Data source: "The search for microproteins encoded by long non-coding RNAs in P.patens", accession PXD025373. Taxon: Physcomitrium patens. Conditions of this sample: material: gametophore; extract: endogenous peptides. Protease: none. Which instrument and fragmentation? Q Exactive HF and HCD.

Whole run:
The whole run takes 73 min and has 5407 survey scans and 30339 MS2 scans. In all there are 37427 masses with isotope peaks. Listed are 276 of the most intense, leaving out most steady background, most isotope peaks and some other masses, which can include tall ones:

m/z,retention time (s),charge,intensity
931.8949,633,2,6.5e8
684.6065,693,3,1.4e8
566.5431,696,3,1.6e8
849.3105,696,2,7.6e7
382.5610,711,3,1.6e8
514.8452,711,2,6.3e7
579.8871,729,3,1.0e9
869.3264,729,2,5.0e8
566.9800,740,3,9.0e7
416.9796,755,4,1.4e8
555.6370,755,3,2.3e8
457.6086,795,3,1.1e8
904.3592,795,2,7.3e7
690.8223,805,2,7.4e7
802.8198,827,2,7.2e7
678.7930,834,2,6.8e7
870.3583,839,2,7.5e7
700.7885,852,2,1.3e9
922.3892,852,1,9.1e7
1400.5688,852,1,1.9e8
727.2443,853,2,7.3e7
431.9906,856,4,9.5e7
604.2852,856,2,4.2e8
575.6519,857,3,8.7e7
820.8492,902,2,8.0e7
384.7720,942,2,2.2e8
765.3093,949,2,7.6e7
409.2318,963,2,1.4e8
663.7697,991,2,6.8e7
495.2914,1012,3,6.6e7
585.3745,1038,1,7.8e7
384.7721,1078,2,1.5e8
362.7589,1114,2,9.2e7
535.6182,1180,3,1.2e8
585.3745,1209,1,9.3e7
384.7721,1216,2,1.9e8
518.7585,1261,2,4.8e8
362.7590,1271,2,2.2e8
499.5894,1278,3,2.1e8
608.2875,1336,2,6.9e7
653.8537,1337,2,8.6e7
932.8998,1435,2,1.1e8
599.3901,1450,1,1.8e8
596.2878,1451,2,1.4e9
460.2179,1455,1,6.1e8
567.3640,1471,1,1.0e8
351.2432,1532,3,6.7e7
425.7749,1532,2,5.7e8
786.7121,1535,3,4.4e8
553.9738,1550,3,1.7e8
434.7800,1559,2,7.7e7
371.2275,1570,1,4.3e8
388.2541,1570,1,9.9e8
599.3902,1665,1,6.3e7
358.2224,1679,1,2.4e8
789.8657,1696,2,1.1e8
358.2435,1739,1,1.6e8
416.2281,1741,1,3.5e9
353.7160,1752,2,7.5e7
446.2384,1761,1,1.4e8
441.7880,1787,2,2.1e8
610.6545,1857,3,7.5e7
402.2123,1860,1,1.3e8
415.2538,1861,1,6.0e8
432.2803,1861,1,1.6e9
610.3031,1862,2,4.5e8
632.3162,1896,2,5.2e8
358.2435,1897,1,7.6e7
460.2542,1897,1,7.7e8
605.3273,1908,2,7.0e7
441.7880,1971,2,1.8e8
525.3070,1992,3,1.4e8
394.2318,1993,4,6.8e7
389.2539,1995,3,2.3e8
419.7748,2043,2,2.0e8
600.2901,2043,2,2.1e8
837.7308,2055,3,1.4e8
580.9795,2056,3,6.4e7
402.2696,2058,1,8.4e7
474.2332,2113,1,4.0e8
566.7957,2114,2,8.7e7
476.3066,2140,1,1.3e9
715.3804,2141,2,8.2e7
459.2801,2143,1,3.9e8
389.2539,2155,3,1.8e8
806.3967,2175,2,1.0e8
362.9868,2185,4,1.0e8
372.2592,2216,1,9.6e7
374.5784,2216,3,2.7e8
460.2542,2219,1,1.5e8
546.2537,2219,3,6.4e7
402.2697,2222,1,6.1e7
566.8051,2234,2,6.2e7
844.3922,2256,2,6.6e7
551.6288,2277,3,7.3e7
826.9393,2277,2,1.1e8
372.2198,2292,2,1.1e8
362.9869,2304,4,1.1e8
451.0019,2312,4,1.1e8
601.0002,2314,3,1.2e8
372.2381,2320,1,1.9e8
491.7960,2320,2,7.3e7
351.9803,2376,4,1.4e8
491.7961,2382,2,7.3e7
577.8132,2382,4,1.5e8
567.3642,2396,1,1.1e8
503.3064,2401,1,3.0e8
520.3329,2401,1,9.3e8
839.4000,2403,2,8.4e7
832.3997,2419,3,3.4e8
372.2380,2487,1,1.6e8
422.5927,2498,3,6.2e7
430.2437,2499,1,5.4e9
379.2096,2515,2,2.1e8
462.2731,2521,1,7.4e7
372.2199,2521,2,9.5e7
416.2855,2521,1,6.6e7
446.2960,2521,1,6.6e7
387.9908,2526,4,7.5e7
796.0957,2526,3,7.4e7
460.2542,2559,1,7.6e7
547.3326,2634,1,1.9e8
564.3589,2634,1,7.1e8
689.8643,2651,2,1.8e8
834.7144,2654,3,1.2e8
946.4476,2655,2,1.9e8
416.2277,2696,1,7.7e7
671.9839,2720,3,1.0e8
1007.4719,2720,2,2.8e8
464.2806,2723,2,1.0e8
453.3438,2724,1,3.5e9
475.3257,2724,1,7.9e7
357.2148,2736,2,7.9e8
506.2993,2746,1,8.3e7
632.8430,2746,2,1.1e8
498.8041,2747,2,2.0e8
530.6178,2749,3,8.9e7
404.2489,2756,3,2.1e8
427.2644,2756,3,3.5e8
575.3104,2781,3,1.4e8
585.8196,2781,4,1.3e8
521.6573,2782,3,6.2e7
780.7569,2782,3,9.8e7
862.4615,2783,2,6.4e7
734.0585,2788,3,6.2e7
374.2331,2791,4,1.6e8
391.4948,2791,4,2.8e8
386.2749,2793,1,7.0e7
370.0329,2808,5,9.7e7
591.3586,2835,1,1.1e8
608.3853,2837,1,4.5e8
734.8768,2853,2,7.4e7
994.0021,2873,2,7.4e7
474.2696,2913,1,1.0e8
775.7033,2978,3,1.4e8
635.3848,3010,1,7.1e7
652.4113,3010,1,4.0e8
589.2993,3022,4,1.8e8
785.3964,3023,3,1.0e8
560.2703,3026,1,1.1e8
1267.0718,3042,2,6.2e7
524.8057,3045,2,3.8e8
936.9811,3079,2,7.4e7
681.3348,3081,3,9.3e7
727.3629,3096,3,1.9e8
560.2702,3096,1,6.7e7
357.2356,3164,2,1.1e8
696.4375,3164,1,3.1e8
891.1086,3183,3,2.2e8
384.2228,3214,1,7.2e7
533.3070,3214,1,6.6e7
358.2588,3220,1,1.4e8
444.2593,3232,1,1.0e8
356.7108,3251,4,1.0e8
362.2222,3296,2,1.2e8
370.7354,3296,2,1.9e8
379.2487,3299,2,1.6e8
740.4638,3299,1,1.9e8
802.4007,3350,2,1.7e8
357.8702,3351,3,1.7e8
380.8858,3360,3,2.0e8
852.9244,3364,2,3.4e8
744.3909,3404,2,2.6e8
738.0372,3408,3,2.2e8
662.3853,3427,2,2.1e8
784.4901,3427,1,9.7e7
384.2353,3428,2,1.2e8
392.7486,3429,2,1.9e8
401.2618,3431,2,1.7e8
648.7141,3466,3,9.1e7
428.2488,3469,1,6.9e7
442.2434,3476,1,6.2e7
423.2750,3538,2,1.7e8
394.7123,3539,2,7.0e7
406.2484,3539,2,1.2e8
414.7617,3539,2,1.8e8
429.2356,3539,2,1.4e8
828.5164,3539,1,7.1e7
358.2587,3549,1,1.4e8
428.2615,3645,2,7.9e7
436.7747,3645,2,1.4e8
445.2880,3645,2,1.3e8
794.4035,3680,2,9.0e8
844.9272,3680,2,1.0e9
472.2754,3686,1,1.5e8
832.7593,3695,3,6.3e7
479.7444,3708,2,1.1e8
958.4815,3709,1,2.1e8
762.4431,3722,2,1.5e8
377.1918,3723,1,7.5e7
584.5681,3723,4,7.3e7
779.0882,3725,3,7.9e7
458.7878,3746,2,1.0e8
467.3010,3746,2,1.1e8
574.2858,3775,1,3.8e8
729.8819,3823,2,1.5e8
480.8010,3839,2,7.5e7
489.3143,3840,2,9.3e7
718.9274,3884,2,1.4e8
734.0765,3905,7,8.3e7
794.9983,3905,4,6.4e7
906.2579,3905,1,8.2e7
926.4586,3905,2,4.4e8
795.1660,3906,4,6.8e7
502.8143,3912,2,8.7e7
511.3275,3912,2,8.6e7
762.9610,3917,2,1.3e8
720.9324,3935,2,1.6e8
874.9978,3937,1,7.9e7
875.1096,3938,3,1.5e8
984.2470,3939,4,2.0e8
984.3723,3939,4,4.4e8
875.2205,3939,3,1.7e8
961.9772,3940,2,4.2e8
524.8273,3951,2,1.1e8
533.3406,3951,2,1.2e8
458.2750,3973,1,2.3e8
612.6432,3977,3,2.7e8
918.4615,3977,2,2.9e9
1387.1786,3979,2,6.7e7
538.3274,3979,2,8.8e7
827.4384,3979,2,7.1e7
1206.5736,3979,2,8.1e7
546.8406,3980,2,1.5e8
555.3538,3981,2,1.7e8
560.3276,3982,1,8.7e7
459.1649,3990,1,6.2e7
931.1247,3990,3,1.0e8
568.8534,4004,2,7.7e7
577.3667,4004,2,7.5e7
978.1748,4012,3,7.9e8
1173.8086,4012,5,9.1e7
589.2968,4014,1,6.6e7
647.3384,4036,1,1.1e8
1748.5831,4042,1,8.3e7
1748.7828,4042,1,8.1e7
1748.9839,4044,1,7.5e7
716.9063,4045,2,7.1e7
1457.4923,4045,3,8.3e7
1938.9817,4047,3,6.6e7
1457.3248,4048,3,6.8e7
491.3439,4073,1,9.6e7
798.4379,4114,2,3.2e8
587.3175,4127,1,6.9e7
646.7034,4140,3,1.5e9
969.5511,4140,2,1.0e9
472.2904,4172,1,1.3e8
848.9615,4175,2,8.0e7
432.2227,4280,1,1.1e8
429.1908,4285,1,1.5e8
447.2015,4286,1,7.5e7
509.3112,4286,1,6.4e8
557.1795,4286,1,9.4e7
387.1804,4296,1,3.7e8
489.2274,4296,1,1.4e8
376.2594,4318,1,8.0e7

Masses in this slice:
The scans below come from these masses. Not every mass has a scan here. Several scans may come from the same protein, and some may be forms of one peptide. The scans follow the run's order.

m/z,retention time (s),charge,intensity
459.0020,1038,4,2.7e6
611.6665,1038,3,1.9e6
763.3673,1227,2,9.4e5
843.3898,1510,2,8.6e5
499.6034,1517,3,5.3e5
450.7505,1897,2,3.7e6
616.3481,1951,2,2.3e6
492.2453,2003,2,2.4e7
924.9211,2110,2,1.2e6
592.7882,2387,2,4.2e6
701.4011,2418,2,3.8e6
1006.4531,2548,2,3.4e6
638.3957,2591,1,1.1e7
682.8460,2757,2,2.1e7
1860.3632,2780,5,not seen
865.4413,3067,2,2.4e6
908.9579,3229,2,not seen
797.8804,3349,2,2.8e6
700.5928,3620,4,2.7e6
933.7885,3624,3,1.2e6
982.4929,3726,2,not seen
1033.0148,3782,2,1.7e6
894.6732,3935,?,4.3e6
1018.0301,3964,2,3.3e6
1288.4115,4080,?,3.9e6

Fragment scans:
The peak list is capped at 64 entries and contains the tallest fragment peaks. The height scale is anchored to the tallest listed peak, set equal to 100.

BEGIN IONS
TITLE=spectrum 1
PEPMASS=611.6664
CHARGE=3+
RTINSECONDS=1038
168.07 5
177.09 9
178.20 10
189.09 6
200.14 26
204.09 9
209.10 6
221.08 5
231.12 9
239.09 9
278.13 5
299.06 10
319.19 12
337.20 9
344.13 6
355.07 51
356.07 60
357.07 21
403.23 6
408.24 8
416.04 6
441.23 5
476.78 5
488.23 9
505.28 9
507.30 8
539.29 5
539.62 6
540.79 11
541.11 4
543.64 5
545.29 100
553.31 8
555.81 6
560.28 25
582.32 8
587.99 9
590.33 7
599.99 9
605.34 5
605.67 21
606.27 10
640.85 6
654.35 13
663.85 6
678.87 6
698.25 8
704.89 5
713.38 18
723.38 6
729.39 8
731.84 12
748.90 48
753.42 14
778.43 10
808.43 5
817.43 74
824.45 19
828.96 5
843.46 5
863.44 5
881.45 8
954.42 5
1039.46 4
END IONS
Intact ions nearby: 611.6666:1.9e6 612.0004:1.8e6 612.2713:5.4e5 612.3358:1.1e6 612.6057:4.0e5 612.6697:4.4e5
Peaks accounted for: 177.09 [y2 +SA], 278.13 [y3 +T], 654.35 [y6 +TKF], 753.42 [y7 +V], 824.45 [y8 +A], 476.78 [y9^2+ +K], 555.81 [y11^2+ +GT], 663.85 [y13^2+ +SE], 713.38 [y14^2+ +V], 748.90 [y15^2+ +A], 817.43 [y16^2+ +H], 545.29 [y16^3+], 587.99 [y17^3+ +K], 200.14 [b2 +AK], 337.20 [b3 +H], 408.24 [b4 +A], 507.30 [b5 +V], 723.38 [b7 +SE], 881.45 [b9 +GT], 441.23 [b9^2+], 505.28 [b10^2+ +K], 540.79 [b11^2+ +A], 590.33 [b12^2+ +V], 640.85 [b13^2+ +T], 704.89 [b14^2+ +K], 778.43 [b15^2+ +F], 828.96 [b16^2+ +T], 808.43 [y16-H2O^2+], 319.19 [b3-H2O], 863.44 [b9-H2O], 605.67 [precursor-H2O^3+], 189.09 [TS internal], 209.10 [HA internal]
First choice: AKHAVSEGTKAVTKFTSA
Estimated probability: 0.99

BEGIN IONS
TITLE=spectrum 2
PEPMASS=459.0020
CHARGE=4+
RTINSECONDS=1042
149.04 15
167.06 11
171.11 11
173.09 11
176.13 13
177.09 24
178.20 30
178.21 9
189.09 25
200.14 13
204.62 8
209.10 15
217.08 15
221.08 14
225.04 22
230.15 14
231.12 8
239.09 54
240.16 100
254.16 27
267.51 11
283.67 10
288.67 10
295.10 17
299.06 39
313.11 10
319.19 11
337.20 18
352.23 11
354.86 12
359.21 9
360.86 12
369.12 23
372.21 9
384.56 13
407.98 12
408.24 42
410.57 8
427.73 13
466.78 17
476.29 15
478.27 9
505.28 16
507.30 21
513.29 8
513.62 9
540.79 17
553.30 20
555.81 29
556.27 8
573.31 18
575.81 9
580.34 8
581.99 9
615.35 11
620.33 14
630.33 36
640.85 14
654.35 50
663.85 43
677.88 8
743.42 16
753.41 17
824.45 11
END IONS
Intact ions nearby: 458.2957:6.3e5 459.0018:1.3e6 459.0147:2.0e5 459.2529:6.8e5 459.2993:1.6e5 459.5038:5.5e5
The same neutral mass as scan 1, at another charge and at about the same time. The peaks in common include scan 1's b11^2+, b13^2+, y2, y6, y7, y8, y11^2+ and y13^2+.
Peaks accounted for: 177.09 [y2 +SA], 553.30 [y5 +KFT], 654.35 [y6 +T], 753.41 [y7 +V], 824.45 [y8 +A], 555.81 [y11^2+ +GTK], 620.33 [y12^2+ +E], 663.85 [y13^2+ +S], 200.14 [b2 +AK], 337.20 [b3 +H], 408.24 [b4 +A], 204.62 [b4^2+], 507.30 [b5 +V], 254.16 [b5^2+], 505.28 [b10^2+], 540.79 [b11^2+ +A], 360.86 [b11^3+], 640.85 [b13^2+ +VT], 581.99 [b17^3+], 319.19 [b3-H2O], 288.67 [b6-H2O^2+], 476.29 [VTKF internal], 478.27 [TKFT internal]
First choice: AKHAVSEGTKAVTKFTSA
Estimated probability: 0.99

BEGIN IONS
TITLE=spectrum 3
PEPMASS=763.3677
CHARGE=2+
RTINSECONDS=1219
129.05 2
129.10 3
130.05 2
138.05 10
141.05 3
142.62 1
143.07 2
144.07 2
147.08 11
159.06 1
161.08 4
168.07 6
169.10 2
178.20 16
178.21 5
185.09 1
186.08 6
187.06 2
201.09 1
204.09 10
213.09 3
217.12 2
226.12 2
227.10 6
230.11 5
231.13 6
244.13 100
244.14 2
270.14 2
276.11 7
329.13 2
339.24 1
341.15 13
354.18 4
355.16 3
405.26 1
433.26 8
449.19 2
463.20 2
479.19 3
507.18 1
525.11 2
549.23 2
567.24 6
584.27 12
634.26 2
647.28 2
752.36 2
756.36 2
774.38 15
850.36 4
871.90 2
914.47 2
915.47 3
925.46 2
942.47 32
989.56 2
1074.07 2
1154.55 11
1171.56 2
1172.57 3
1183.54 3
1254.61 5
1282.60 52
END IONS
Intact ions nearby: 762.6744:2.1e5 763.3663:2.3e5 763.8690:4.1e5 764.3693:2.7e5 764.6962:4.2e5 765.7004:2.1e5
Peaks accounted for: 147.08 [y1 +Q], 244.13 [y2 +P], 584.27 [y5 +PDQ], 752.36 [y7 +PA], 433.26 [b4], 774.38 [b7 +PED], 942.47 [b9 +PA], 1154.55 [b11 +PD], 1282.60 [b12 +Q], 130.05 [y1-NH3], 226.12 [y2-H2O], 227.10 [y2-NH3], 354.18 [y3-H2O], 355.16 [y3-NH3], 567.24 [y5-NH3], 850.36 [y8-NH3], 756.36 [b7-H2O], 405.26 [a4], 1254.61 [a12], 169.10 [PA internal], 185.09 [DP-CO internal], 213.09 [DP internal], 341.15 [PDQ internal], 479.19 [HPED internal]
First choice: VPVHPEDPAPDQPQ
Estimated probability: 0.90

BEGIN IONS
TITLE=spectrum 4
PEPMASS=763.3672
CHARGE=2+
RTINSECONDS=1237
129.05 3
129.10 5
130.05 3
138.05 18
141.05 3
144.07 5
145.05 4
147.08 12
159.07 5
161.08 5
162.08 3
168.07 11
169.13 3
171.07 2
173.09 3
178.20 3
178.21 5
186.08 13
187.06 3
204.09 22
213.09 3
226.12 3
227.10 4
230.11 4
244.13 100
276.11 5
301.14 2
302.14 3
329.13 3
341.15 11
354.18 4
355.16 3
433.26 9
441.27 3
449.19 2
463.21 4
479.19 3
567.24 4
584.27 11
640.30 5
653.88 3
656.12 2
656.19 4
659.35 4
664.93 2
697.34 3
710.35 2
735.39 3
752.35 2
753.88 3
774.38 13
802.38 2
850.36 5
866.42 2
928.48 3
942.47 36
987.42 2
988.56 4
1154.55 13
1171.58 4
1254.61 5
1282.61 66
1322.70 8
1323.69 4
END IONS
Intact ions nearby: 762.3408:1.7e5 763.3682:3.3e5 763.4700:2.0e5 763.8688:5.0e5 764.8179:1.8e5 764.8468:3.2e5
Same precursor as scan 3 and at about the same time. Recurring here: scan 3's b7, b9, b11, b12, y1, y2, y5 and y7.
Peaks accounted for: 147.08 [y1 +Q], 244.13 [y2 +P], 584.27 [y5 +PDQ], 752.35 [y7 +PA], 433.26 [b4], 659.35 [b6 +PE], 774.38 [b7 +D], 942.47 [b9 +PA], 1154.55 [b11 +PD], 1282.61 [b12 +Q], 130.05 [y1-NH3], 226.12 [y2-H2O], 227.10 [y2-NH3], 354.18 [y3-H2O], 355.16 [y3-NH3], 567.24 [y5-NH3], 850.36 [y8-NH3], 169.13 [a2], 1254.61 [a12], 213.09 [DP internal], 341.15 [PDQ internal], 479.19 [HPED internal]
First choice: VPVHPEDPAPDQPQ
Estimated probability: 0.99

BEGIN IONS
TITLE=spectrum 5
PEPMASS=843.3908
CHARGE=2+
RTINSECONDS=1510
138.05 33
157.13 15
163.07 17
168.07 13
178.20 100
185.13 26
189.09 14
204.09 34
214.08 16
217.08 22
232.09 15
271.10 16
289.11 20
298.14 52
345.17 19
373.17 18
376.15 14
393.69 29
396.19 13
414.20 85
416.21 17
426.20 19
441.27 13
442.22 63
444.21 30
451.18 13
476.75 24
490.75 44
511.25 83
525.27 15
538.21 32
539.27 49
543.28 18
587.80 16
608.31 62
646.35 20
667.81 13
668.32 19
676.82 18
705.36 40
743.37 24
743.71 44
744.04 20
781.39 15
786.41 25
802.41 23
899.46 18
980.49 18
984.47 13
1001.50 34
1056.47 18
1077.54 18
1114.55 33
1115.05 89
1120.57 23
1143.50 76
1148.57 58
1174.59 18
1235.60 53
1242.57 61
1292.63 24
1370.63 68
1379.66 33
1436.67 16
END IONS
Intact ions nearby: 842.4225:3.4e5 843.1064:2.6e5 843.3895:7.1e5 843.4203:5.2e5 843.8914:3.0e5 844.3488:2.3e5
Peaks accounted for: 163.07 [y2 +SG], 451.18 [y6], 538.21 [y7 +S], 1056.47 [y11], 1143.50 [y12 +S], 1242.57 [y13 +V], 1370.63 [y15 +GA], 217.08 [b2 +DT], 373.17 [b4 +VG], 444.21 [b5 +A], 543.28 [b6 +V], 786.41 [b8 +SR], 1001.50 [b10 +TN], 1148.57 [b11 +F], 1235.60 [b12 +S], 1292.63 [b13 +G], 1379.66 [b14 +S], 1436.67 [b15 +G], 232.09 [y3-H2O], 289.11 [y4-H2O], 376.15 [y5-H2O], 676.82 [y15-H2O^2+], 298.14 [b3-H2O], 426.20 [b5-H2O], 525.27 [b6-H2O], 984.47 [b10-NH3], 189.09 [a2], 416.21 [a5], 1120.57 [a11]
First choice: DTVGAVSRTNFSGSGSSG
Estimated probability: 0.99
Probably co-isolated: PDQGPPPPPPPPPPPSN, 2+, precursor 842.92. Ions: 414.20 [y4], 511.25 [y5], 608.31 [y6], 705.36 [y7], 802.41 [y8], 899.46 [y9], 980.49 [b10], 1077.54 [b11], 1174.59 [b12]

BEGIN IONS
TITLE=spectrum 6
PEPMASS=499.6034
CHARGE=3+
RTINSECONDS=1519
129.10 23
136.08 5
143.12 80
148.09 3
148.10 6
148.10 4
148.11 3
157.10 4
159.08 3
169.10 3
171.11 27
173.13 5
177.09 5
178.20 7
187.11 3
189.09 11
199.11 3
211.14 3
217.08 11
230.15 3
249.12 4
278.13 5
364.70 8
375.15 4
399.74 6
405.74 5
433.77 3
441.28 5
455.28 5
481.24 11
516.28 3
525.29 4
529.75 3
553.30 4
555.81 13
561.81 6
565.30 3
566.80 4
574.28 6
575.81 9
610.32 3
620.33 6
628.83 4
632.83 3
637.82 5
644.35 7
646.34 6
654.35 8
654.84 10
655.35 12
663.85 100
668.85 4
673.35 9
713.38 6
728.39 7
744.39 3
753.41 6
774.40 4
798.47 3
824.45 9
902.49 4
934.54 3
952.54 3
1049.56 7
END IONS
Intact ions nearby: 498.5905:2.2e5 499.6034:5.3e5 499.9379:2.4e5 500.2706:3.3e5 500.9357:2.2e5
Against scan 1, the neutral mass is about 336.19 Da lighter. The peaks in common include scan 1's y2, y3, y6, y7, y8, y11^2+, y13^2+ and y14^2+. Shifted by that mass: that scan's b5 to 171.11 (b2 here).
Peaks accounted for: 177.09 [y2 +SA], 278.13 [y3 +T], 553.30 [y5 +KF], 654.35 [y6 +T], 753.41 [y7 +V], 824.45 [y8 +A], 952.54 [y9 +K], 555.81 [y11^2+ +GT], 620.33 [y12^2+ +E], 663.85 [y13^2+ +S], 713.38 [y14^2+ +V], 171.11 [b2 +AV], 673.35 [b7], 744.39 [b8 +A], 159.08 [y2-H2O], 934.54 [y9-H2O], 654.84 [y13-H2O^2+], 655.35 [b7-H2O], 143.12 [a2], 230.15 [a3], 169.10 [VS-H2O internal], 187.11 [VS internal], 189.09 [TS internal], 217.08 [SE internal], 249.12 [FT internal], 375.15 [SEGT internal]
First choice: AVSEGTKAVTKFTSA
Estimated probability: 0.99

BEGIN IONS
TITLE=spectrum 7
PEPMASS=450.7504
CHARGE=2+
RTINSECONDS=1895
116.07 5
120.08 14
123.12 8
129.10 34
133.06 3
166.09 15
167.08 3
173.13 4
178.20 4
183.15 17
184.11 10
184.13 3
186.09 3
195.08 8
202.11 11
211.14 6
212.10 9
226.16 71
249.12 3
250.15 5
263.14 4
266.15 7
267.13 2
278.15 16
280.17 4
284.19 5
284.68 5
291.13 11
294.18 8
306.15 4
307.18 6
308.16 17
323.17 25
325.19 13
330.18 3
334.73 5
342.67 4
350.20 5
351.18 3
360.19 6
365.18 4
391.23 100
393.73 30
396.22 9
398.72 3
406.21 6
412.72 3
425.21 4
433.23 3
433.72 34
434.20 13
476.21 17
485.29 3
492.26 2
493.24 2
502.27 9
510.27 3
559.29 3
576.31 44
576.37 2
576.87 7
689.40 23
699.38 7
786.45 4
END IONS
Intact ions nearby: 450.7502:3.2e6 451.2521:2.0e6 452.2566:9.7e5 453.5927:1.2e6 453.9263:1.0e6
Peaks accounted for: 166.09 [y1 +F], 294.18 [y2 +K], 391.23 [y3 +P], 576.31 [y5 +GQ], 689.40 [y6 +I], 786.45 [y7 +P], 393.73 [y7^2+], 212.10 [b2 +NP], 325.19 [b3 +I], 510.27 [b5 +GQ], 502.27 [y4-NH3], 559.29 [y5-NH3], 195.08 [b2-NH3], 307.18 [b3-H2O], 308.16 [b3-NH3], 365.18 [b4-NH3], 492.26 [b5-H2O], 493.24 [b5-NH3], 184.11 [a2], 183.15 [PI-CO internal], 186.09 [GQ internal], 211.14 [PI internal], 226.16 [PK internal], 396.22 [PIGQ internal], 120.08 [F immonium]
First choice: NPIGQPKF
Estimated probability: 0.95

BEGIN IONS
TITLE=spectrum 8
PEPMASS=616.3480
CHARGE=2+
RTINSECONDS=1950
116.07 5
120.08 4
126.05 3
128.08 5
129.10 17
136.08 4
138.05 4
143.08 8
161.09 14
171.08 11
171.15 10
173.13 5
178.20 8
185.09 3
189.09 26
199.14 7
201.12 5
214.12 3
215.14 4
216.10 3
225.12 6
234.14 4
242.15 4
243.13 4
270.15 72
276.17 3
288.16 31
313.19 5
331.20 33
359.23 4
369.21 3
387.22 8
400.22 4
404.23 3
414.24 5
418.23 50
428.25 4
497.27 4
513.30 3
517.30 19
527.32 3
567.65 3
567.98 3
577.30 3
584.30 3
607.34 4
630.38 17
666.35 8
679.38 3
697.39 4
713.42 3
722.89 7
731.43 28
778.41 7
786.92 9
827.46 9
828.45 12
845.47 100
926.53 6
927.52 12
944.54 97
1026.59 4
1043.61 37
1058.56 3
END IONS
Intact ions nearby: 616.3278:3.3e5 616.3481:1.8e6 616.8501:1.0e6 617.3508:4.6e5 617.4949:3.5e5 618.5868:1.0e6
Peaks accounted for: 234.14 [y2 +SK], 331.20 [y3 +P], 418.23 [y4 +S], 517.30 [y5 +V], 630.38 [y6 +L], 731.43 [y7 +T], 845.47 [y8 +N], 944.54 [y9 +V], 1043.61 [y10 +V], 189.09 [b2 +ST], 288.16 [b3 +V], 387.22 [b4 +V], 129.10 [y1-H2O], 313.19 [y3-H2O], 400.22 [y4-H2O], 713.42 [y7-H2O], 827.46 [y8-H2O], 828.45 [y8-NH3], 414.24 [y8-H2O^2+], 926.53 [y9-H2O], 927.52 [y9-NH3], 1026.59 [y10-NH3], 513.30 [y10-H2O^2+], 171.08 [b2-H2O], 270.15 [b3-H2O], 369.21 [b4-H2O], 584.30 [b6-H2O], 697.39 [b7-H2O], 161.09 [a2], 359.23 [a4], 607.34 [precursor-H2O^2+], 171.15 [VV-CO internal], 173.13 [TV-CO internal], 185.09 [SP internal], 199.14 [VV internal], 201.12 [TV internal], 214.12 [VN internal], 215.14 [TL internal], 216.10 [NT internal], 428.25 [VNTL internal]
First choice: STVVNTLVSPSK
Estimated probability: 0.99

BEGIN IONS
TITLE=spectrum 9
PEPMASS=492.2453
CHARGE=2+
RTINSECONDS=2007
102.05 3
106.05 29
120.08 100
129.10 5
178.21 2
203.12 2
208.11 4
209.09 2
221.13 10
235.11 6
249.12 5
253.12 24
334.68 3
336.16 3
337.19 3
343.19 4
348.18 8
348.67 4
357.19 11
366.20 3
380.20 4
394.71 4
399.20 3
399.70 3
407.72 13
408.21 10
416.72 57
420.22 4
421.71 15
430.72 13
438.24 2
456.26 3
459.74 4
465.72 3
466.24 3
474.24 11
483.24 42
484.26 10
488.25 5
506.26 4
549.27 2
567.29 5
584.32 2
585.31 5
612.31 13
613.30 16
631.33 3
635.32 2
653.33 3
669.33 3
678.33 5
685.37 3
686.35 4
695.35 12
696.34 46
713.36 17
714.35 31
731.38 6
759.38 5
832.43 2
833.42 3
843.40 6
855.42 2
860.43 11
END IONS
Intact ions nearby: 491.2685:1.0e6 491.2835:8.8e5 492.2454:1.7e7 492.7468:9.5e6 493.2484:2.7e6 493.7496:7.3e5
Peaks accounted for: 106.05 [y1 +S], 253.12 [y2 +F], 855.42 [y7], 731.38 [b6], 235.11 [y2-H2O], 336.16 [y3-H2O], 208.11 [b2-H2O], 209.09 [b2-NH3], 337.19 [b3-NH3], 484.26 [b4-NH3], 612.31 [b5-H2O], 613.30 [b5-NH3], 713.36 [b6-H2O], 714.35 [b6-NH3], 357.19 [b6-H2O^2+], 860.43 [b7-H2O], 430.72 [b7-H2O^2+], 483.24 [precursor-H2O^2+], 221.13 [TF-CO internal], 249.12 [TF internal], 506.26 [KFET internal], 102.05 [E immonium], 120.08 [F immonium]
First choice: QPKFETFS
Estimated probability: 0.75
Runners-up: something else - 0.25

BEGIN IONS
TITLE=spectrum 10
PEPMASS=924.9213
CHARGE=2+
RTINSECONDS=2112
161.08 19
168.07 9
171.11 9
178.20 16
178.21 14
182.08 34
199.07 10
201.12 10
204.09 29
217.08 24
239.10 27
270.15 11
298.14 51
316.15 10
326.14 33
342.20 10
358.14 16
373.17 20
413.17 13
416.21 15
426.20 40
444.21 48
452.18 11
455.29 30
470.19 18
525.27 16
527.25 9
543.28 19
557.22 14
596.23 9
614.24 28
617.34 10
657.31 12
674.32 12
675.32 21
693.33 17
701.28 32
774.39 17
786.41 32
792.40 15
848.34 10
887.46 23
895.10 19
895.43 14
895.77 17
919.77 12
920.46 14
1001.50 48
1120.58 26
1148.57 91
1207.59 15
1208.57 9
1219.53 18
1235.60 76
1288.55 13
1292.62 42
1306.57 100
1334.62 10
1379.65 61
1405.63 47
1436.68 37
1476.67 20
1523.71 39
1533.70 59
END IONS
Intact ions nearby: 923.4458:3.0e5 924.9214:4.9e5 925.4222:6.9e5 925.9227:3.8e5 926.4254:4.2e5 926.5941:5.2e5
Compared with scan 5, the neutral mass is about 163.06 Da heavier. Shared peaks include that scan's b6, b8, b10, b11, b12, b13, b14 and b15. Moved by the same mass: that scan's y2 to 326.14 (y3 here), y6 to 614.24 (y7 here), y7 to 701.28 (y8 here), y11 to 1219.53 (y12 here), y12 to 1306.57 (y13 here).
Peaks accounted for: 182.08 [y1 +Y], 239.10 [y2 +G], 326.14 [y3 +S], 413.17 [y4 +S], 470.19 [y5 +G], 557.22 [y6 +S], 614.24 [y7 +G], 701.28 [y8 +S], 848.34 [y9 +F], 1219.53 [y12 +RTN], 1306.57 [y13 +S], 1405.63 [y14 +V], 1476.67 [y15 +A], 1533.70 [y16 +G], 217.08 [b2 +DT], 316.15 [b3 +V], 373.17 [b4 +G], 444.21 [b5 +A], 543.28 [b6 +V], 786.41 [b8 +SR], 887.46 [b9 +T], 1001.50 [b10 +N], 1148.57 [b11 +F], 1235.60 [b12 +S], 1292.62 [b13 +G], 1379.65 [b14 +S], 1436.68 [b15 +G], 1523.71 [b16 +S], 452.18 [y5-H2O], 596.23 [y7-H2O], 1288.55 [y13-H2O], 199.07 [b2-H2O], 298.14 [b3-H2O], 426.20 [b5-H2O], 525.27 [b6-H2O], 416.21 [a5], 1120.58 [a11], 171.11 [AV internal], 201.12 [TV internal]
First choice: DTVGAVSRTNFSGSGSSGY
Estimated probability: 0.99

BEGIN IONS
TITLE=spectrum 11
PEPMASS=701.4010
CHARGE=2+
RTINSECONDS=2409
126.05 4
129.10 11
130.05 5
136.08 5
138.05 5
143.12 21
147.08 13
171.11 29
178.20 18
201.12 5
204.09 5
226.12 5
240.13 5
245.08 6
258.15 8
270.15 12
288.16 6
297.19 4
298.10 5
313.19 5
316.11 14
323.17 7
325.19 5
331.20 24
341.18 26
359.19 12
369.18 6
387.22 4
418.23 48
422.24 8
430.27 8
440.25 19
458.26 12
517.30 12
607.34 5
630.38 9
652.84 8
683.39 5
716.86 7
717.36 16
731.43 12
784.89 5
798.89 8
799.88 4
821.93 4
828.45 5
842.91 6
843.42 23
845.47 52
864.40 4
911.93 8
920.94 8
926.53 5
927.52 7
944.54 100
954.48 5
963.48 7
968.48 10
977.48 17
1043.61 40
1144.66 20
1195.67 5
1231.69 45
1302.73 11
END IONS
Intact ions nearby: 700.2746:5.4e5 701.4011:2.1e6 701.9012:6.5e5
Relative to scan 8, the neutral mass is about 170.11 Da heavier. The peaks in common include that scan's y3, y4, y5, y6, y7, y8, y9 and y10. Moved by the same mass: scan 8's b2 to 359.19 (b4 here), b3 to 458.26 (b5 here).
Peaks accounted for: 331.20 [y3 +PSK], 418.23 [y4 +S], 517.30 [y5 +V], 630.38 [y6 +L], 731.43 [y7 +T], 845.47 [y8 +N], 944.54 [y9 +V], 1043.61 [y10 +V], 1144.66 [y11 +T], 1231.69 [y12 +S], 1302.73 [y13 +A], 171.11 [b2 +VA], 258.15 [b3 +S], 359.19 [b4 +T], 458.26 [b5 +V], 129.10 [y1-H2O], 313.19 [y3-H2O], 828.45 [y8-NH3], 926.53 [y9-H2O], 927.52 [y9-NH3], 607.34 [y12-H2O^2+], 240.13 [b3-H2O], 341.18 [b4-H2O], 440.25 [b5-H2O], 143.12 [a2], 430.27 [a5], 201.12 [TV internal], 270.15 [STV-H2O internal], 288.16 [STV internal], 387.22 [STVV internal]
First choice: VASTVVNTLVSPSK
Estimated probability: 0.99

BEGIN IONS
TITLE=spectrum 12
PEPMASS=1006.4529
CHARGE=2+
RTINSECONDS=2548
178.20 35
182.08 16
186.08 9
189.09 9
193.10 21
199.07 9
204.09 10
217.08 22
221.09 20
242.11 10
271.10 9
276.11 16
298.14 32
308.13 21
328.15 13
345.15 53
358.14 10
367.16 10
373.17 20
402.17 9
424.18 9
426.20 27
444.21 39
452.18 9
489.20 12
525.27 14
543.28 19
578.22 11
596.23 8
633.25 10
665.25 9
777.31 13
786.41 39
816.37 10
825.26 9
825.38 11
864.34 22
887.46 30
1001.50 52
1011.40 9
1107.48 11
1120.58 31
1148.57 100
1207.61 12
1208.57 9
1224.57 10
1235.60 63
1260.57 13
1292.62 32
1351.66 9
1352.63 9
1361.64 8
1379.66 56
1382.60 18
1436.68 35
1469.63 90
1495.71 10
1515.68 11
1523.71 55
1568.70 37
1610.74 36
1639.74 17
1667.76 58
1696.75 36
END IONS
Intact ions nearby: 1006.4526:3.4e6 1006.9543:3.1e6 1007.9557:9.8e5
Against scan 10, the neutral mass is about 163.06 Da heavier. The peaks in common include scan 10's b10, b11, b12, b13, b14, b15, b16 and y1. Shifted by that mass: that scan's y2 to 402.17 (y3 here), y3 to 489.20 (y4 here), y5 to 633.25 (y6 here), y7 to 777.31 (y8 here), y8 to 864.34 (y9 here).
Peaks accounted for: 182.08 [y1 +Y], 345.15 [y2 +Y], 402.17 [y3 +G], 489.20 [y4 +S], 633.25 [y6 +GS], 777.31 [y8 +GS], 864.34 [y9 +S], 1011.40 [y10 +F], 1382.60 [y13 +RTN], 1469.63 [y14 +S], 1568.70 [y15 +V], 1639.74 [y16 +A], 1696.75 [y17 +G], 217.08 [b2 +DT], 373.17 [b4 +VG], 444.21 [b5 +A], 543.28 [b6 +V], 786.41 [b8 +SR], 887.46 [b9 +T], 1001.50 [b10 +N], 1148.57 [b11 +F], 1235.60 [b12 +S], 1292.62 [b13 +G], 1379.66 [b14 +S], 1436.68 [b15 +G], 1523.71 [b16 +S], 1610.74 [b17 +S], 1667.76 [b18 +G], 199.07 [b2-H2O], 298.14 [b3-H2O], 426.20 [b5-H2O], 525.27 [b6-H2O], 1361.64 [b14-H2O], 825.38 [b18-H2O^2+], 189.09 [a2], 1120.58 [a11], 1207.61 [a12], 1351.66 [a14], 1495.71 [a16], 193.10 [GY-CO internal], 221.09 [GY internal], 308.13 [SGY internal]
First choice: DTVGAVSRTNFSGSGSSGYY
Estimated probability: 0.99

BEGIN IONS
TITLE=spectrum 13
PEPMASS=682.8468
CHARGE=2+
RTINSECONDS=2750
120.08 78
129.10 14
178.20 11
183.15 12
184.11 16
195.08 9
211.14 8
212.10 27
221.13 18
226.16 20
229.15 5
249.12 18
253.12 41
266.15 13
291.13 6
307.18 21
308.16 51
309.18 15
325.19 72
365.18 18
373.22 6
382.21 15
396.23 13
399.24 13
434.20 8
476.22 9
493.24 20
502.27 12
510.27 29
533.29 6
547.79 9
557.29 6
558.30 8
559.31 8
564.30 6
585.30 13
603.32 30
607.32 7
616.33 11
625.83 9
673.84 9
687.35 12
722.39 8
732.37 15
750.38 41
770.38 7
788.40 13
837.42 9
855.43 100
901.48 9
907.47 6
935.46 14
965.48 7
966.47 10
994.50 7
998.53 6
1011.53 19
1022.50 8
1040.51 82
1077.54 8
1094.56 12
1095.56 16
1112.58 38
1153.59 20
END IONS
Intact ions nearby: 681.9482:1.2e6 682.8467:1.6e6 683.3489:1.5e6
Compared with scan 7, this peptide measures about 464.19 Da heavier. The peaks in common include that scan's b2, b3 and b5. Shifted by that mass, divided by the ion's charge: scan 7's y3 to 855.43 (y7 here), y5 to 1040.51 (y9 here), y6 to 1153.59 (y10 here), y7^2+ to 625.83 (y11^2+ here).
Peaks accounted for: 253.12 [y2 +FS], 855.43 [y7], 1040.51 [y9 +GQ], 1153.59 [y10 +I], 625.83 [y11^2+ +P], 212.10 [b2 +NP], 325.19 [b3 +I], 382.21 [b4 +G], 510.27 [b5 +Q], 607.32 [b6 +P], 1011.53 [b9 +KFE], 1112.58 [b10 +T], 837.42 [y7-H2O], 965.48 [y8-H2O], 966.47 [y8-NH3], 1022.50 [y9-H2O], 195.08 [b2-NH3], 307.18 [b3-H2O], 308.16 [b3-NH3], 365.18 [b4-NH3], 493.24 [b5-NH3], 994.50 [b9-NH3], 1094.56 [b10-H2O], 1095.56 [b10-NH3], 547.79 [b10-H2O^2+], 184.11 [a2], 673.84 [precursor-H2O^2+], 183.15 [PI-CO internal], 211.14 [PI internal], 221.13 [TF-CO internal], 226.16 [PK internal], 249.12 [TF internal], 373.22 [PKF internal], 396.23 [PIGQ internal], 502.27 [PKFE internal], 603.32 [PKFET internal], 750.38 [PKFETF internal], 120.08 [F immonium]
First choice: NPIGQPKFETFS
Estimated probability: 0.99

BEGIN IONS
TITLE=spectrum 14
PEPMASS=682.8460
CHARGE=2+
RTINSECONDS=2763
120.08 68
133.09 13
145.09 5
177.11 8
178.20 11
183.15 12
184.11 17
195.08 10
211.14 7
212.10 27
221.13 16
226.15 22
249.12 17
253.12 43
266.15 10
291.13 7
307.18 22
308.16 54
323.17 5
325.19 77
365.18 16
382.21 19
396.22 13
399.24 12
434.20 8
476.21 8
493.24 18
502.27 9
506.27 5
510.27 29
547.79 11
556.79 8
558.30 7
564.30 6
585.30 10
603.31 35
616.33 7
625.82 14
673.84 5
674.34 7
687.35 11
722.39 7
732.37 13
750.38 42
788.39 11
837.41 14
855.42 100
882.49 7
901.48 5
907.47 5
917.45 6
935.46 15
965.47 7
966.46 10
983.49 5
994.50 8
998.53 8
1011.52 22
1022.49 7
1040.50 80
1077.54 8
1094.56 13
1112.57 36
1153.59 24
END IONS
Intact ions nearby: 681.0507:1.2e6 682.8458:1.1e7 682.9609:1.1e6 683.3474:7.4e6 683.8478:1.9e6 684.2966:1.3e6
Same precursor as scan 13 and at about the same time. The peaks in common include that scan's b5, b9, b10, y2, y7, y9, y10 and y11^2+.
Peaks accounted for: 253.12 [y2 +FS], 855.42 [y7], 983.49 [y8 +Q], 1040.50 [y9 +G], 1153.59 [y10 +I], 625.82 [y11^2+ +P], 212.10 [b2 +NP], 325.19 [b3 +I], 382.21 [b4 +G], 510.27 [b5 +Q], 882.49 [b8 +PKF], 1011.52 [b9 +E], 506.27 [b9^2+], 1112.57 [b10 +T], 556.79 [b10^2+], 837.41 [y7-H2O], 965.47 [y8-H2O], 966.46 [y8-NH3], 1022.49 [y9-H2O], 195.08 [b2-NH3], 307.18 [b3-H2O], 308.16 [b3-NH3], 365.18 [b4-NH3], 493.24 [b5-NH3], 994.50 [b9-NH3], 1094.56 [b10-H2O], 547.79 [b10-H2O^2+], 184.11 [a2], 673.84 [precursor-H2O^2+], 183.15 [PI-CO internal], 211.14 [PI internal], 221.13 [TF-CO internal], 226.15 [PK internal], 249.12 [TF internal], 396.22 [PIGQ internal], 502.27 [PKFE internal], 603.31 [PKFET internal], 750.38 [PKFETF internal], 120.08 [F immonium], 674.34 [precursor-H2O^2+ iso1]
First choice: NPIGQPKFETFS
Estimated probability: 0.99

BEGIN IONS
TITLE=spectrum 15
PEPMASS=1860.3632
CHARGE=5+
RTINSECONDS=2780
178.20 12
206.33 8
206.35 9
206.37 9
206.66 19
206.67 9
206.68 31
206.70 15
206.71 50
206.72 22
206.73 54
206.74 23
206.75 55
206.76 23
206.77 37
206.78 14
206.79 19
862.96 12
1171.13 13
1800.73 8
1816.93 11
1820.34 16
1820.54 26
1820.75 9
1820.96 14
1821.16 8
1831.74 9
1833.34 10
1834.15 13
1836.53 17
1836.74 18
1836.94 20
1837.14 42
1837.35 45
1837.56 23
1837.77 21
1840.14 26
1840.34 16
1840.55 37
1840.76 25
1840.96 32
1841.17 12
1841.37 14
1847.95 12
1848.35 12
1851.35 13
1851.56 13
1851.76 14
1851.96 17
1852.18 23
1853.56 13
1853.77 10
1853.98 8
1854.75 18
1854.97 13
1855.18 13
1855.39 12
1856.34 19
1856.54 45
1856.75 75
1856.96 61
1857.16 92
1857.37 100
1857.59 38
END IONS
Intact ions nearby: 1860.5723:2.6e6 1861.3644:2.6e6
Peaks accounted for: nothing assigned
First choice: none found

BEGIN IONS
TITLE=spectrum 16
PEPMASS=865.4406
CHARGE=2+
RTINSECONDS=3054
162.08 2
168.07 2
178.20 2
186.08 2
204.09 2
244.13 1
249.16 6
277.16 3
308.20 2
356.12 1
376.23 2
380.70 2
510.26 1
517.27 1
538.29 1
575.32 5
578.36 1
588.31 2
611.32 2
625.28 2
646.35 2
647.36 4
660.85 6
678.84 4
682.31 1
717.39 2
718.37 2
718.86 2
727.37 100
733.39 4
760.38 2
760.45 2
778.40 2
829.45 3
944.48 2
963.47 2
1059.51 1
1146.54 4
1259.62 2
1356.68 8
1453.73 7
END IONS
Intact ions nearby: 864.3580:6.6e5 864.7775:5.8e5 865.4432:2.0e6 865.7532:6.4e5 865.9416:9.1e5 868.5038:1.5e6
Peaks accounted for: 517.27 [y4], 588.31 [y5 +A], 829.45 [y7 +QI], 944.48 [y8 +D], 1059.51 [y9 +D], 1146.54 [y10 +S], 1259.62 [y11 +L], 1356.68 [y12 +P], 678.84 [y12^2+], 1453.73 [y13 +P], 727.37 [y13^2+], 277.16 [b2 +YL], 718.37 [y13-H2O^2+], 718.86 [y13-NH3^2+], 249.16 [a2], 308.20 [LPP internal], 510.26 [PPLSD internal], 625.28 [PPLSDD internal]
First choice: YLPPLSDDQIARQVD
Estimated probability: 0.99

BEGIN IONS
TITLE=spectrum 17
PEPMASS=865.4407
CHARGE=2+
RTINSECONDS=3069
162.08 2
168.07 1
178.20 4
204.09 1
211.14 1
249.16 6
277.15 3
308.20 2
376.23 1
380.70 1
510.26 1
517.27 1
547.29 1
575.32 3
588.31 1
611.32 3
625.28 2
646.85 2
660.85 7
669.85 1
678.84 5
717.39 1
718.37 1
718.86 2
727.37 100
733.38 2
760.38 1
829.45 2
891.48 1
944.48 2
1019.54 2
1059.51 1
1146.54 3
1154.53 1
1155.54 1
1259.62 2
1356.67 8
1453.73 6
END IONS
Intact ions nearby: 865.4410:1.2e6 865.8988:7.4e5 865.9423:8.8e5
The same precursor as scan 16 and at about the same time. The peaks in common include scan 16's y8, y9, y10, y11, y12, y12^2+, y13 and y13^2+.
Peaks accounted for: 517.27 [y4], 588.31 [y5 +A], 829.45 [y7 +QI], 944.48 [y8 +D], 1059.51 [y9 +D], 1146.54 [y10 +S], 1259.62 [y11 +L], 1356.67 [y12 +P], 678.84 [y12^2+], 1453.73 [y13 +P], 727.37 [y13^2+], 277.15 [b2 +YL], 249.16 [a2], 211.14 [LP internal], 308.20 [LPP internal], 510.26 [PPLSD internal], 625.28 [PPLSDD internal]
First choice: YLPPLSDDQIARQVD
Estimated probability: 0.99

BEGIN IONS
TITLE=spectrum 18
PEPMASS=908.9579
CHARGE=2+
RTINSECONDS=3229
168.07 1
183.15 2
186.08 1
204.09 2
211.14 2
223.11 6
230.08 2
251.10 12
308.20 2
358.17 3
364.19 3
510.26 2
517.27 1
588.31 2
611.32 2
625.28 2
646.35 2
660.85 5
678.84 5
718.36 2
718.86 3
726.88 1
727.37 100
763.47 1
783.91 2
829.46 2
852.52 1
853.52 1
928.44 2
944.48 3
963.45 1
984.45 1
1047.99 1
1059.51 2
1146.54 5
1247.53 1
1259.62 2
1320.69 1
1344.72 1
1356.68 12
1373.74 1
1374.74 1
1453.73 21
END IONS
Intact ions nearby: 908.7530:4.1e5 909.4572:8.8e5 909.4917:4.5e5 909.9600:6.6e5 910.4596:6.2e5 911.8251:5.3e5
Relative to scan 17, this peptide measures about 87.03 Da heavier. Recurring here: scan 17's y8, y9, y10, y11, y12, y12^2+, y13 and y13^2+. Moved by the same mass: scan 17's b2 to 364.19 (b3 here).
Peaks accounted for: 517.27 [y4], 588.31 [y5 +A], 829.46 [y7 +QI], 944.48 [y8 +D], 1059.51 [y9 +D], 1146.54 [y10 +S], 1259.62 [y11 +L], 1356.68 [y12 +P], 678.84 [y12^2+], 1453.73 [y13 +P], 727.37 [y13^2+], 783.91 [y14^2+ +L], 251.10 [b2 +SY], 364.19 [b3 +L], 718.36 [y13-H2O^2+], 718.86 [y13-NH3^2+], 223.11 [a2], 183.15 [LP-CO internal], 211.14 [LP internal], 308.20 [LPP internal], 510.26 [PPLSD internal], 625.28 [PPLSDD internal]
First choice: SYLPPLSDDQIARQVD
Estimated probability: 0.99

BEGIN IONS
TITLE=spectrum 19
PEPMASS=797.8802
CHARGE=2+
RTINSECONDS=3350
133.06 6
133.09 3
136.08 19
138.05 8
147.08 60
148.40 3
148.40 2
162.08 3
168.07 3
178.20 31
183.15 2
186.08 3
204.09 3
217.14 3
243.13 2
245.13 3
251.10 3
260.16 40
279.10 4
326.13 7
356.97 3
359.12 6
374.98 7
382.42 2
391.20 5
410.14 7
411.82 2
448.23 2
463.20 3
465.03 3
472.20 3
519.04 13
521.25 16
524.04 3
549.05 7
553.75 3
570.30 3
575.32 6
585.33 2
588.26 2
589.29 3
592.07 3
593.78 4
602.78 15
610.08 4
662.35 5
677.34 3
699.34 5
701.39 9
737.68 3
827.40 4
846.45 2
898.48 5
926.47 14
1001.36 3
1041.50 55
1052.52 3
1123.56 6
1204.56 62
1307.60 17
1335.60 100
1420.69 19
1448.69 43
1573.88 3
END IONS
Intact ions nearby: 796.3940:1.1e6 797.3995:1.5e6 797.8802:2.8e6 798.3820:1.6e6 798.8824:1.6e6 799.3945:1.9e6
Peaks accounted for: 147.08 [y1 +Q], 260.16 [y2 +I], 391.20 [y3 +M], 1052.52 [y8], 1123.56 [y9 +A], 359.12 [b3 +DDQ], 472.20 [b4 +I], 699.34 [b6 +AR], 827.40 [b7 +Q], 926.47 [b8 +V], 1041.50 [b9 +D], 521.25 [b9^2+], 1204.56 [b10 +Y], 602.78 [b10^2+], 1335.60 [b11 +M], 1448.69 [b12 +I], 243.13 [y2-NH3], 593.78 [b10-H2O^2+], 898.48 [a8], 1307.60 [a11], 1420.69 [a12], 217.14 [MI-CO internal], 245.13 [MI internal], 251.10 [DY-CO internal], 279.10 [DY internal], 410.14 [DYM internal], 136.08 [Y immonium]
First choice: DDQIARQVDYMIQ
Estimated probability: 0.99

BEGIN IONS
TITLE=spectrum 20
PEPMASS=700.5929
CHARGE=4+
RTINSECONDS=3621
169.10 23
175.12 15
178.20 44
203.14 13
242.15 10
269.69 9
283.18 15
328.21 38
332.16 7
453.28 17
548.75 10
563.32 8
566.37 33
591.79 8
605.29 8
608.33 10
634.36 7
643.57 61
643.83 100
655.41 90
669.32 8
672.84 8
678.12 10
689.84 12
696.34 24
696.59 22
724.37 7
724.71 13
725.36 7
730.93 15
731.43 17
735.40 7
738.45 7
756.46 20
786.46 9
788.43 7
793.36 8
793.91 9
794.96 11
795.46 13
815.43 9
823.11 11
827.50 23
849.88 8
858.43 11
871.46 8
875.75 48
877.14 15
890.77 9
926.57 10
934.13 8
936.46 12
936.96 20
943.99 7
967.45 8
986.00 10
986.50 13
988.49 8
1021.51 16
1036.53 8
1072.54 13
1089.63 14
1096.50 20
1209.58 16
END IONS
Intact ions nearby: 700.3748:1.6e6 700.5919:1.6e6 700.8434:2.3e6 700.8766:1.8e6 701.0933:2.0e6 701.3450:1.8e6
Peaks accounted for: 175.12 [y1 +R], 608.33 [y10^2+], 672.84 [y11^2+ +E], 793.91 [y13^2+ +LE], 858.43 [y14^2+ +E], 724.37 [y18^3+], 643.57 [y21^4+ +ERD], 849.88 [b14^2+], 875.75 [b22^3+], 696.34 [precursor-NH3^4+], 643.83 [y21^4+ iso1], 696.59 [precursor-NH3^4+ iso1], 724.71 [y18^3+ iso1]
First choice: (ac)-ADERDREVAELEENVREVTINDR
Estimated probability: 0.90

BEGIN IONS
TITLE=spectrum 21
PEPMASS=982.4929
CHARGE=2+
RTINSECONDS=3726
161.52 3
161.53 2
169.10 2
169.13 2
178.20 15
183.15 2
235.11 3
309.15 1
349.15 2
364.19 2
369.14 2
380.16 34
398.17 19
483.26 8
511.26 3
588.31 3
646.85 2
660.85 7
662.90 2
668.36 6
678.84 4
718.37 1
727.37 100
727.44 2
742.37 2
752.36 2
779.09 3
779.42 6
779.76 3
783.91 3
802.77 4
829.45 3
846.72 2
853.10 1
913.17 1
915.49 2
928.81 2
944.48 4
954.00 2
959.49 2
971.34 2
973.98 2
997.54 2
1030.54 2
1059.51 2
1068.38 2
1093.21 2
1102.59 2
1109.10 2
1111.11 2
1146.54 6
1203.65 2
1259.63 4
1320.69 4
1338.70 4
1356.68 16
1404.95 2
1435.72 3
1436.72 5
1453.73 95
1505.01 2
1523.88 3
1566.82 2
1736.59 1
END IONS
Compared with scan 18, the neutral mass is about 147.07 Da heavier. Shared peaks include scan 18's y9, y10, y11, y12, y12^2+, y13, y13^2+ and y14^2+. Shifted by that mass: scan 18's b2 to 398.17 (b3 here), b3 to 511.26 (b4 here).
Peaks accounted for: 588.31 [y5], 829.45 [y7 +QI], 944.48 [y8 +D], 1059.51 [y9 +D], 1146.54 [y10 +S], 1259.63 [y11 +L], 1356.68 [y12 +P], 678.84 [y12^2+], 1453.73 [y13 +P], 727.37 [y13^2+], 1566.82 [y14 +L], 783.91 [y14^2+], 235.11 [b2 +FS], 398.17 [b3 +Y], 511.26 [b4 +L], 1435.72 [y13-H2O], 1436.72 [y13-NH3], 718.37 [y13-H2O^2+], 380.16 [b3-H2O], 483.26 [a4], 973.98 [precursor-NH3^2+], 364.19 [SYL internal]
First choice: FSYLPPLSDDQIARQVD
Estimated probability: 0.99

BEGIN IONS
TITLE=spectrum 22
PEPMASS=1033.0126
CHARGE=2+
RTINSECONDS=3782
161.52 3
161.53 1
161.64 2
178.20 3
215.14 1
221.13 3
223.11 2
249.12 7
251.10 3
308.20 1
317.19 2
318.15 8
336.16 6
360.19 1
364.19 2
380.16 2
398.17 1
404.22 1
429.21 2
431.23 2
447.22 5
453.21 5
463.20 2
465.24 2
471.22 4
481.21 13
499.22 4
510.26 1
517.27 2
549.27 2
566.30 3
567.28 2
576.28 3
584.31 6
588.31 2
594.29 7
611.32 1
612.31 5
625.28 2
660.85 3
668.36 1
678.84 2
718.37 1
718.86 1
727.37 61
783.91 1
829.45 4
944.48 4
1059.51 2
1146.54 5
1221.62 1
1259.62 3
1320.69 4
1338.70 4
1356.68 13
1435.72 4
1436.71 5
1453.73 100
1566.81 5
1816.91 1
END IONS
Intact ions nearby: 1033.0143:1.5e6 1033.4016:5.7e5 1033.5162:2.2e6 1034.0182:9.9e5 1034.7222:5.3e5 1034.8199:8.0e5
Relative to scan 21, this peptide measures about 101.04 Da heavier. Recurring here: that scan's y10, y11, y12, y12^2+, y13, y13^2+, y14 and y14^2+. Moved by the same mass: scan 21's b2 to 336.16 (b3 here), b3 to 499.22 (b4 here), b4 to 612.31 (b5 here).
Peaks accounted for: 517.27 [y4], 588.31 [y5 +A], 829.45 [y7 +QI], 944.48 [y8 +D], 1059.51 [y9 +D], 1146.54 [y10 +S], 1259.62 [y11 +L], 1356.68 [y12 +P], 678.84 [y12^2+], 1453.73 [y13 +P], 727.37 [y13^2+], 1566.81 [y14 +L], 783.91 [y14^2+], 1816.91 [y16 +SY], 249.12 [b2 +TF], 336.16 [b3 +S], 499.22 [b4 +Y], 612.31 [b5 +L], 1435.72 [y13-H2O], 1436.71 [y13-NH3], 718.37 [y13-H2O^2+], 718.86 [y13-NH3^2+], 318.15 [b3-H2O], 481.21 [b4-H2O], 594.29 [b5-H2O], 221.13 [a2], 471.22 [a4], 584.31 [a5], 223.11 [SY-CO internal], 251.10 [SY internal], 308.20 [LPP internal], 364.19 [SYL internal], 380.16 [FSY-H2O internal], 398.17 [FSY internal], 510.26 [PPLSD internal], 625.28 [PPLSDD internal]
First choice: TFSYLPPLSDDQIARQVD
Estimated probability: 0.99

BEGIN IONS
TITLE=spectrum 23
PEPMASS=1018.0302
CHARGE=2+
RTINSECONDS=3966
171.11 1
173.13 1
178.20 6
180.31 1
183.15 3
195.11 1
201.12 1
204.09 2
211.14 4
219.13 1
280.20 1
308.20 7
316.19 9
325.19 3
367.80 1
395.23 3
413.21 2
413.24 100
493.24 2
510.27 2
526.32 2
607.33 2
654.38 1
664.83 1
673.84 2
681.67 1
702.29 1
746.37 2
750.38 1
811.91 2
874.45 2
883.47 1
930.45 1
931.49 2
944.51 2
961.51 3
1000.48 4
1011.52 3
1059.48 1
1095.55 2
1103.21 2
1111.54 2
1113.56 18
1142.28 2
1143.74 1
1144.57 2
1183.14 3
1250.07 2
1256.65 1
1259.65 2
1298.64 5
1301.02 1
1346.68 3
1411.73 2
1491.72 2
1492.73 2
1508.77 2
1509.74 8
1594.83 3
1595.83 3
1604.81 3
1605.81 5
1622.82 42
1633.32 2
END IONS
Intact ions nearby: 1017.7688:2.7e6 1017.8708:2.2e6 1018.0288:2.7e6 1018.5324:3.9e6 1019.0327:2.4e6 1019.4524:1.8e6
Relative to scan 13, this peptide measures about 670.37 Da heavier. Recurring here: that scan's b3, b5, b6 and b9.
Peaks accounted for: 219.13 [y2 +LS], 316.19 [y3 +P], 413.24 [y4 +P], 526.32 [y5 +L], 325.19 [b3 +NPI], 510.27 [b5 +GQ], 607.33 [b6 +P], 1011.52 [b9 +KFE], 1259.65 [b11 +TF], 1346.68 [b12 +S], 673.84 [b12^2+], 1509.74 [b13 +Y], 1622.82 [b14 +L], 811.91 [b14^2+], 201.12 [y2-H2O], 395.23 [y4-H2O], 1508.77 [y13-NH3], 493.24 [b5-NH3], 1095.55 [b10-NH3], 664.83 [b12-H2O^2+], 1491.72 [b13-H2O], 746.37 [b13-H2O^2+], 1604.81 [b14-H2O], 1605.81 [b14-NH3], 1594.83 [a14], 171.11 [IG internal], 183.15 [PI-CO internal], 195.11 [PP internal], 211.14 [PI internal], 308.20 [LPP internal], 750.38 [PKFETF internal], 1492.73 [b13-H2O iso1], 1595.83 [a14 iso1]
First choice: NPIGQPKFETFSYLPPLS
Estimated probability: 0.99

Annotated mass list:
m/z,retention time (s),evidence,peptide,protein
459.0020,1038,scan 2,AKHAVSEGTKAVTKFTSA,Histone H2B (A9SNM2)
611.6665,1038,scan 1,AKHAVSEGTKAVTKFTSA,Histone H2B (A9SNM2)
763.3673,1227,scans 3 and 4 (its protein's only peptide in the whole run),VPVHPEDPAPDQPQ,Uncharacterized protein (A0A2K1L349) (rests on one peptide)
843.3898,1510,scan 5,DTVGAVSRTNFSGSGSSG,"Ribulose bisphosphate carboxylase small subunit, chloroplastic (A0A2K1JM50)"
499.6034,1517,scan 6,AVSEGTKAVTKFTSA,Histone H2B (A9SNM2)
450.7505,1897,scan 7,NPIGQPKF,"Ribulose bisphosphate carboxylase small subunit, chloroplastic (A0A2K1JM50)"
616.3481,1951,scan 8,STVVNTLVSPSK,Uncharacterized protein (A0A2K1KGV3)
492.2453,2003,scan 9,QPKFETFS (uncertain),"Ribulose bisphosphate carboxylase small subunit, chloroplastic (A0A2K1JM50), if the peptide is right"
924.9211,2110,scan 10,DTVGAVSRTNFSGSGSSGY,"Ribulose bisphosphate carboxylase small subunit, chloroplastic (A0A2K1JM50)"
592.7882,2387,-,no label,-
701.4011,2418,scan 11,VASTVVNTLVSPSK,Uncharacterized protein (A0A2K1KGV3)
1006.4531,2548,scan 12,DTVGAVSRTNFSGSGSSGYY,"Ribulose bisphosphate carboxylase small subunit, chloroplastic (A0A2K1JM50)"
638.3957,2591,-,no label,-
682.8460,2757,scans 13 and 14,NPIGQPKFETFS,"Ribulose bisphosphate carboxylase small subunit, chloroplastic (A0A2K1JM50)"
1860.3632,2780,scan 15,no label,-
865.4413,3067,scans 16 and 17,YLPPLSDDQIARQVD,"Ribulose bisphosphate carboxylase small subunit, chloroplastic (A0A2K1JM50)"
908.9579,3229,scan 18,SYLPPLSDDQIARQVD,"Ribulose bisphosphate carboxylase small subunit, chloroplastic (A0A2K1JM50)"
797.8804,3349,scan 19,DDQIARQVDYMIQ,"Ribulose bisphosphate carboxylase small subunit, chloroplastic (A0A2K1JM50)"
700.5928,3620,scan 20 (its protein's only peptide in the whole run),(ac)-ADERDREVAELEENVREVTINDR,Water stress and hypersensitive response domain-containing protein (A9S5H6) (rests on one peptide)
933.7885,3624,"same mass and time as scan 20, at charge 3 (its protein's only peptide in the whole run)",(ac)-ADERDREVAELEENVREVTINDR,Water stress and hypersensitive response domain-containing protein (A9S5H6) (rests on one peptide)
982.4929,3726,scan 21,FSYLPPLSDDQIARQVD,"Ribulose bisphosphate carboxylase small subunit, chloroplastic (A0A2K1JM50)"
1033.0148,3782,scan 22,TFSYLPPLSDDQIARQVD,"Ribulose bisphosphate carboxylase small subunit, chloroplastic (A0A2K1JM50)"
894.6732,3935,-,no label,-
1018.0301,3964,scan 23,NPIGQPKFETFSYLPPLS,"Ribulose bisphosphate carboxylase small subunit, chloroplastic (A0A2K1JM50)"
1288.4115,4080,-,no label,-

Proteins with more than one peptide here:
- Scans 1, 2 and 6: 2 peptides of Histone H2B (LOC112294493, A9SNM2). These scans cover residues 121-138 of its 138 residues.
- Scans 5, 7, 10, 12, 13, 14, 16, 17, 18, 19, 21, 22 and 23: 11 peptides of Ribulose bisphosphate carboxylase small subunit, chloroplastic (LOC112290816, A0A2K1JM50). These scans cover residues 147-177 and 187-206 of its 265 residues. Scan 9 may belong here too.
- Scans 8 and 11: 2 peptides of Uncharacterized protein (LOC112283477, A0A2K1KGV3). These scans cover residues 159-172 of its 172 residues.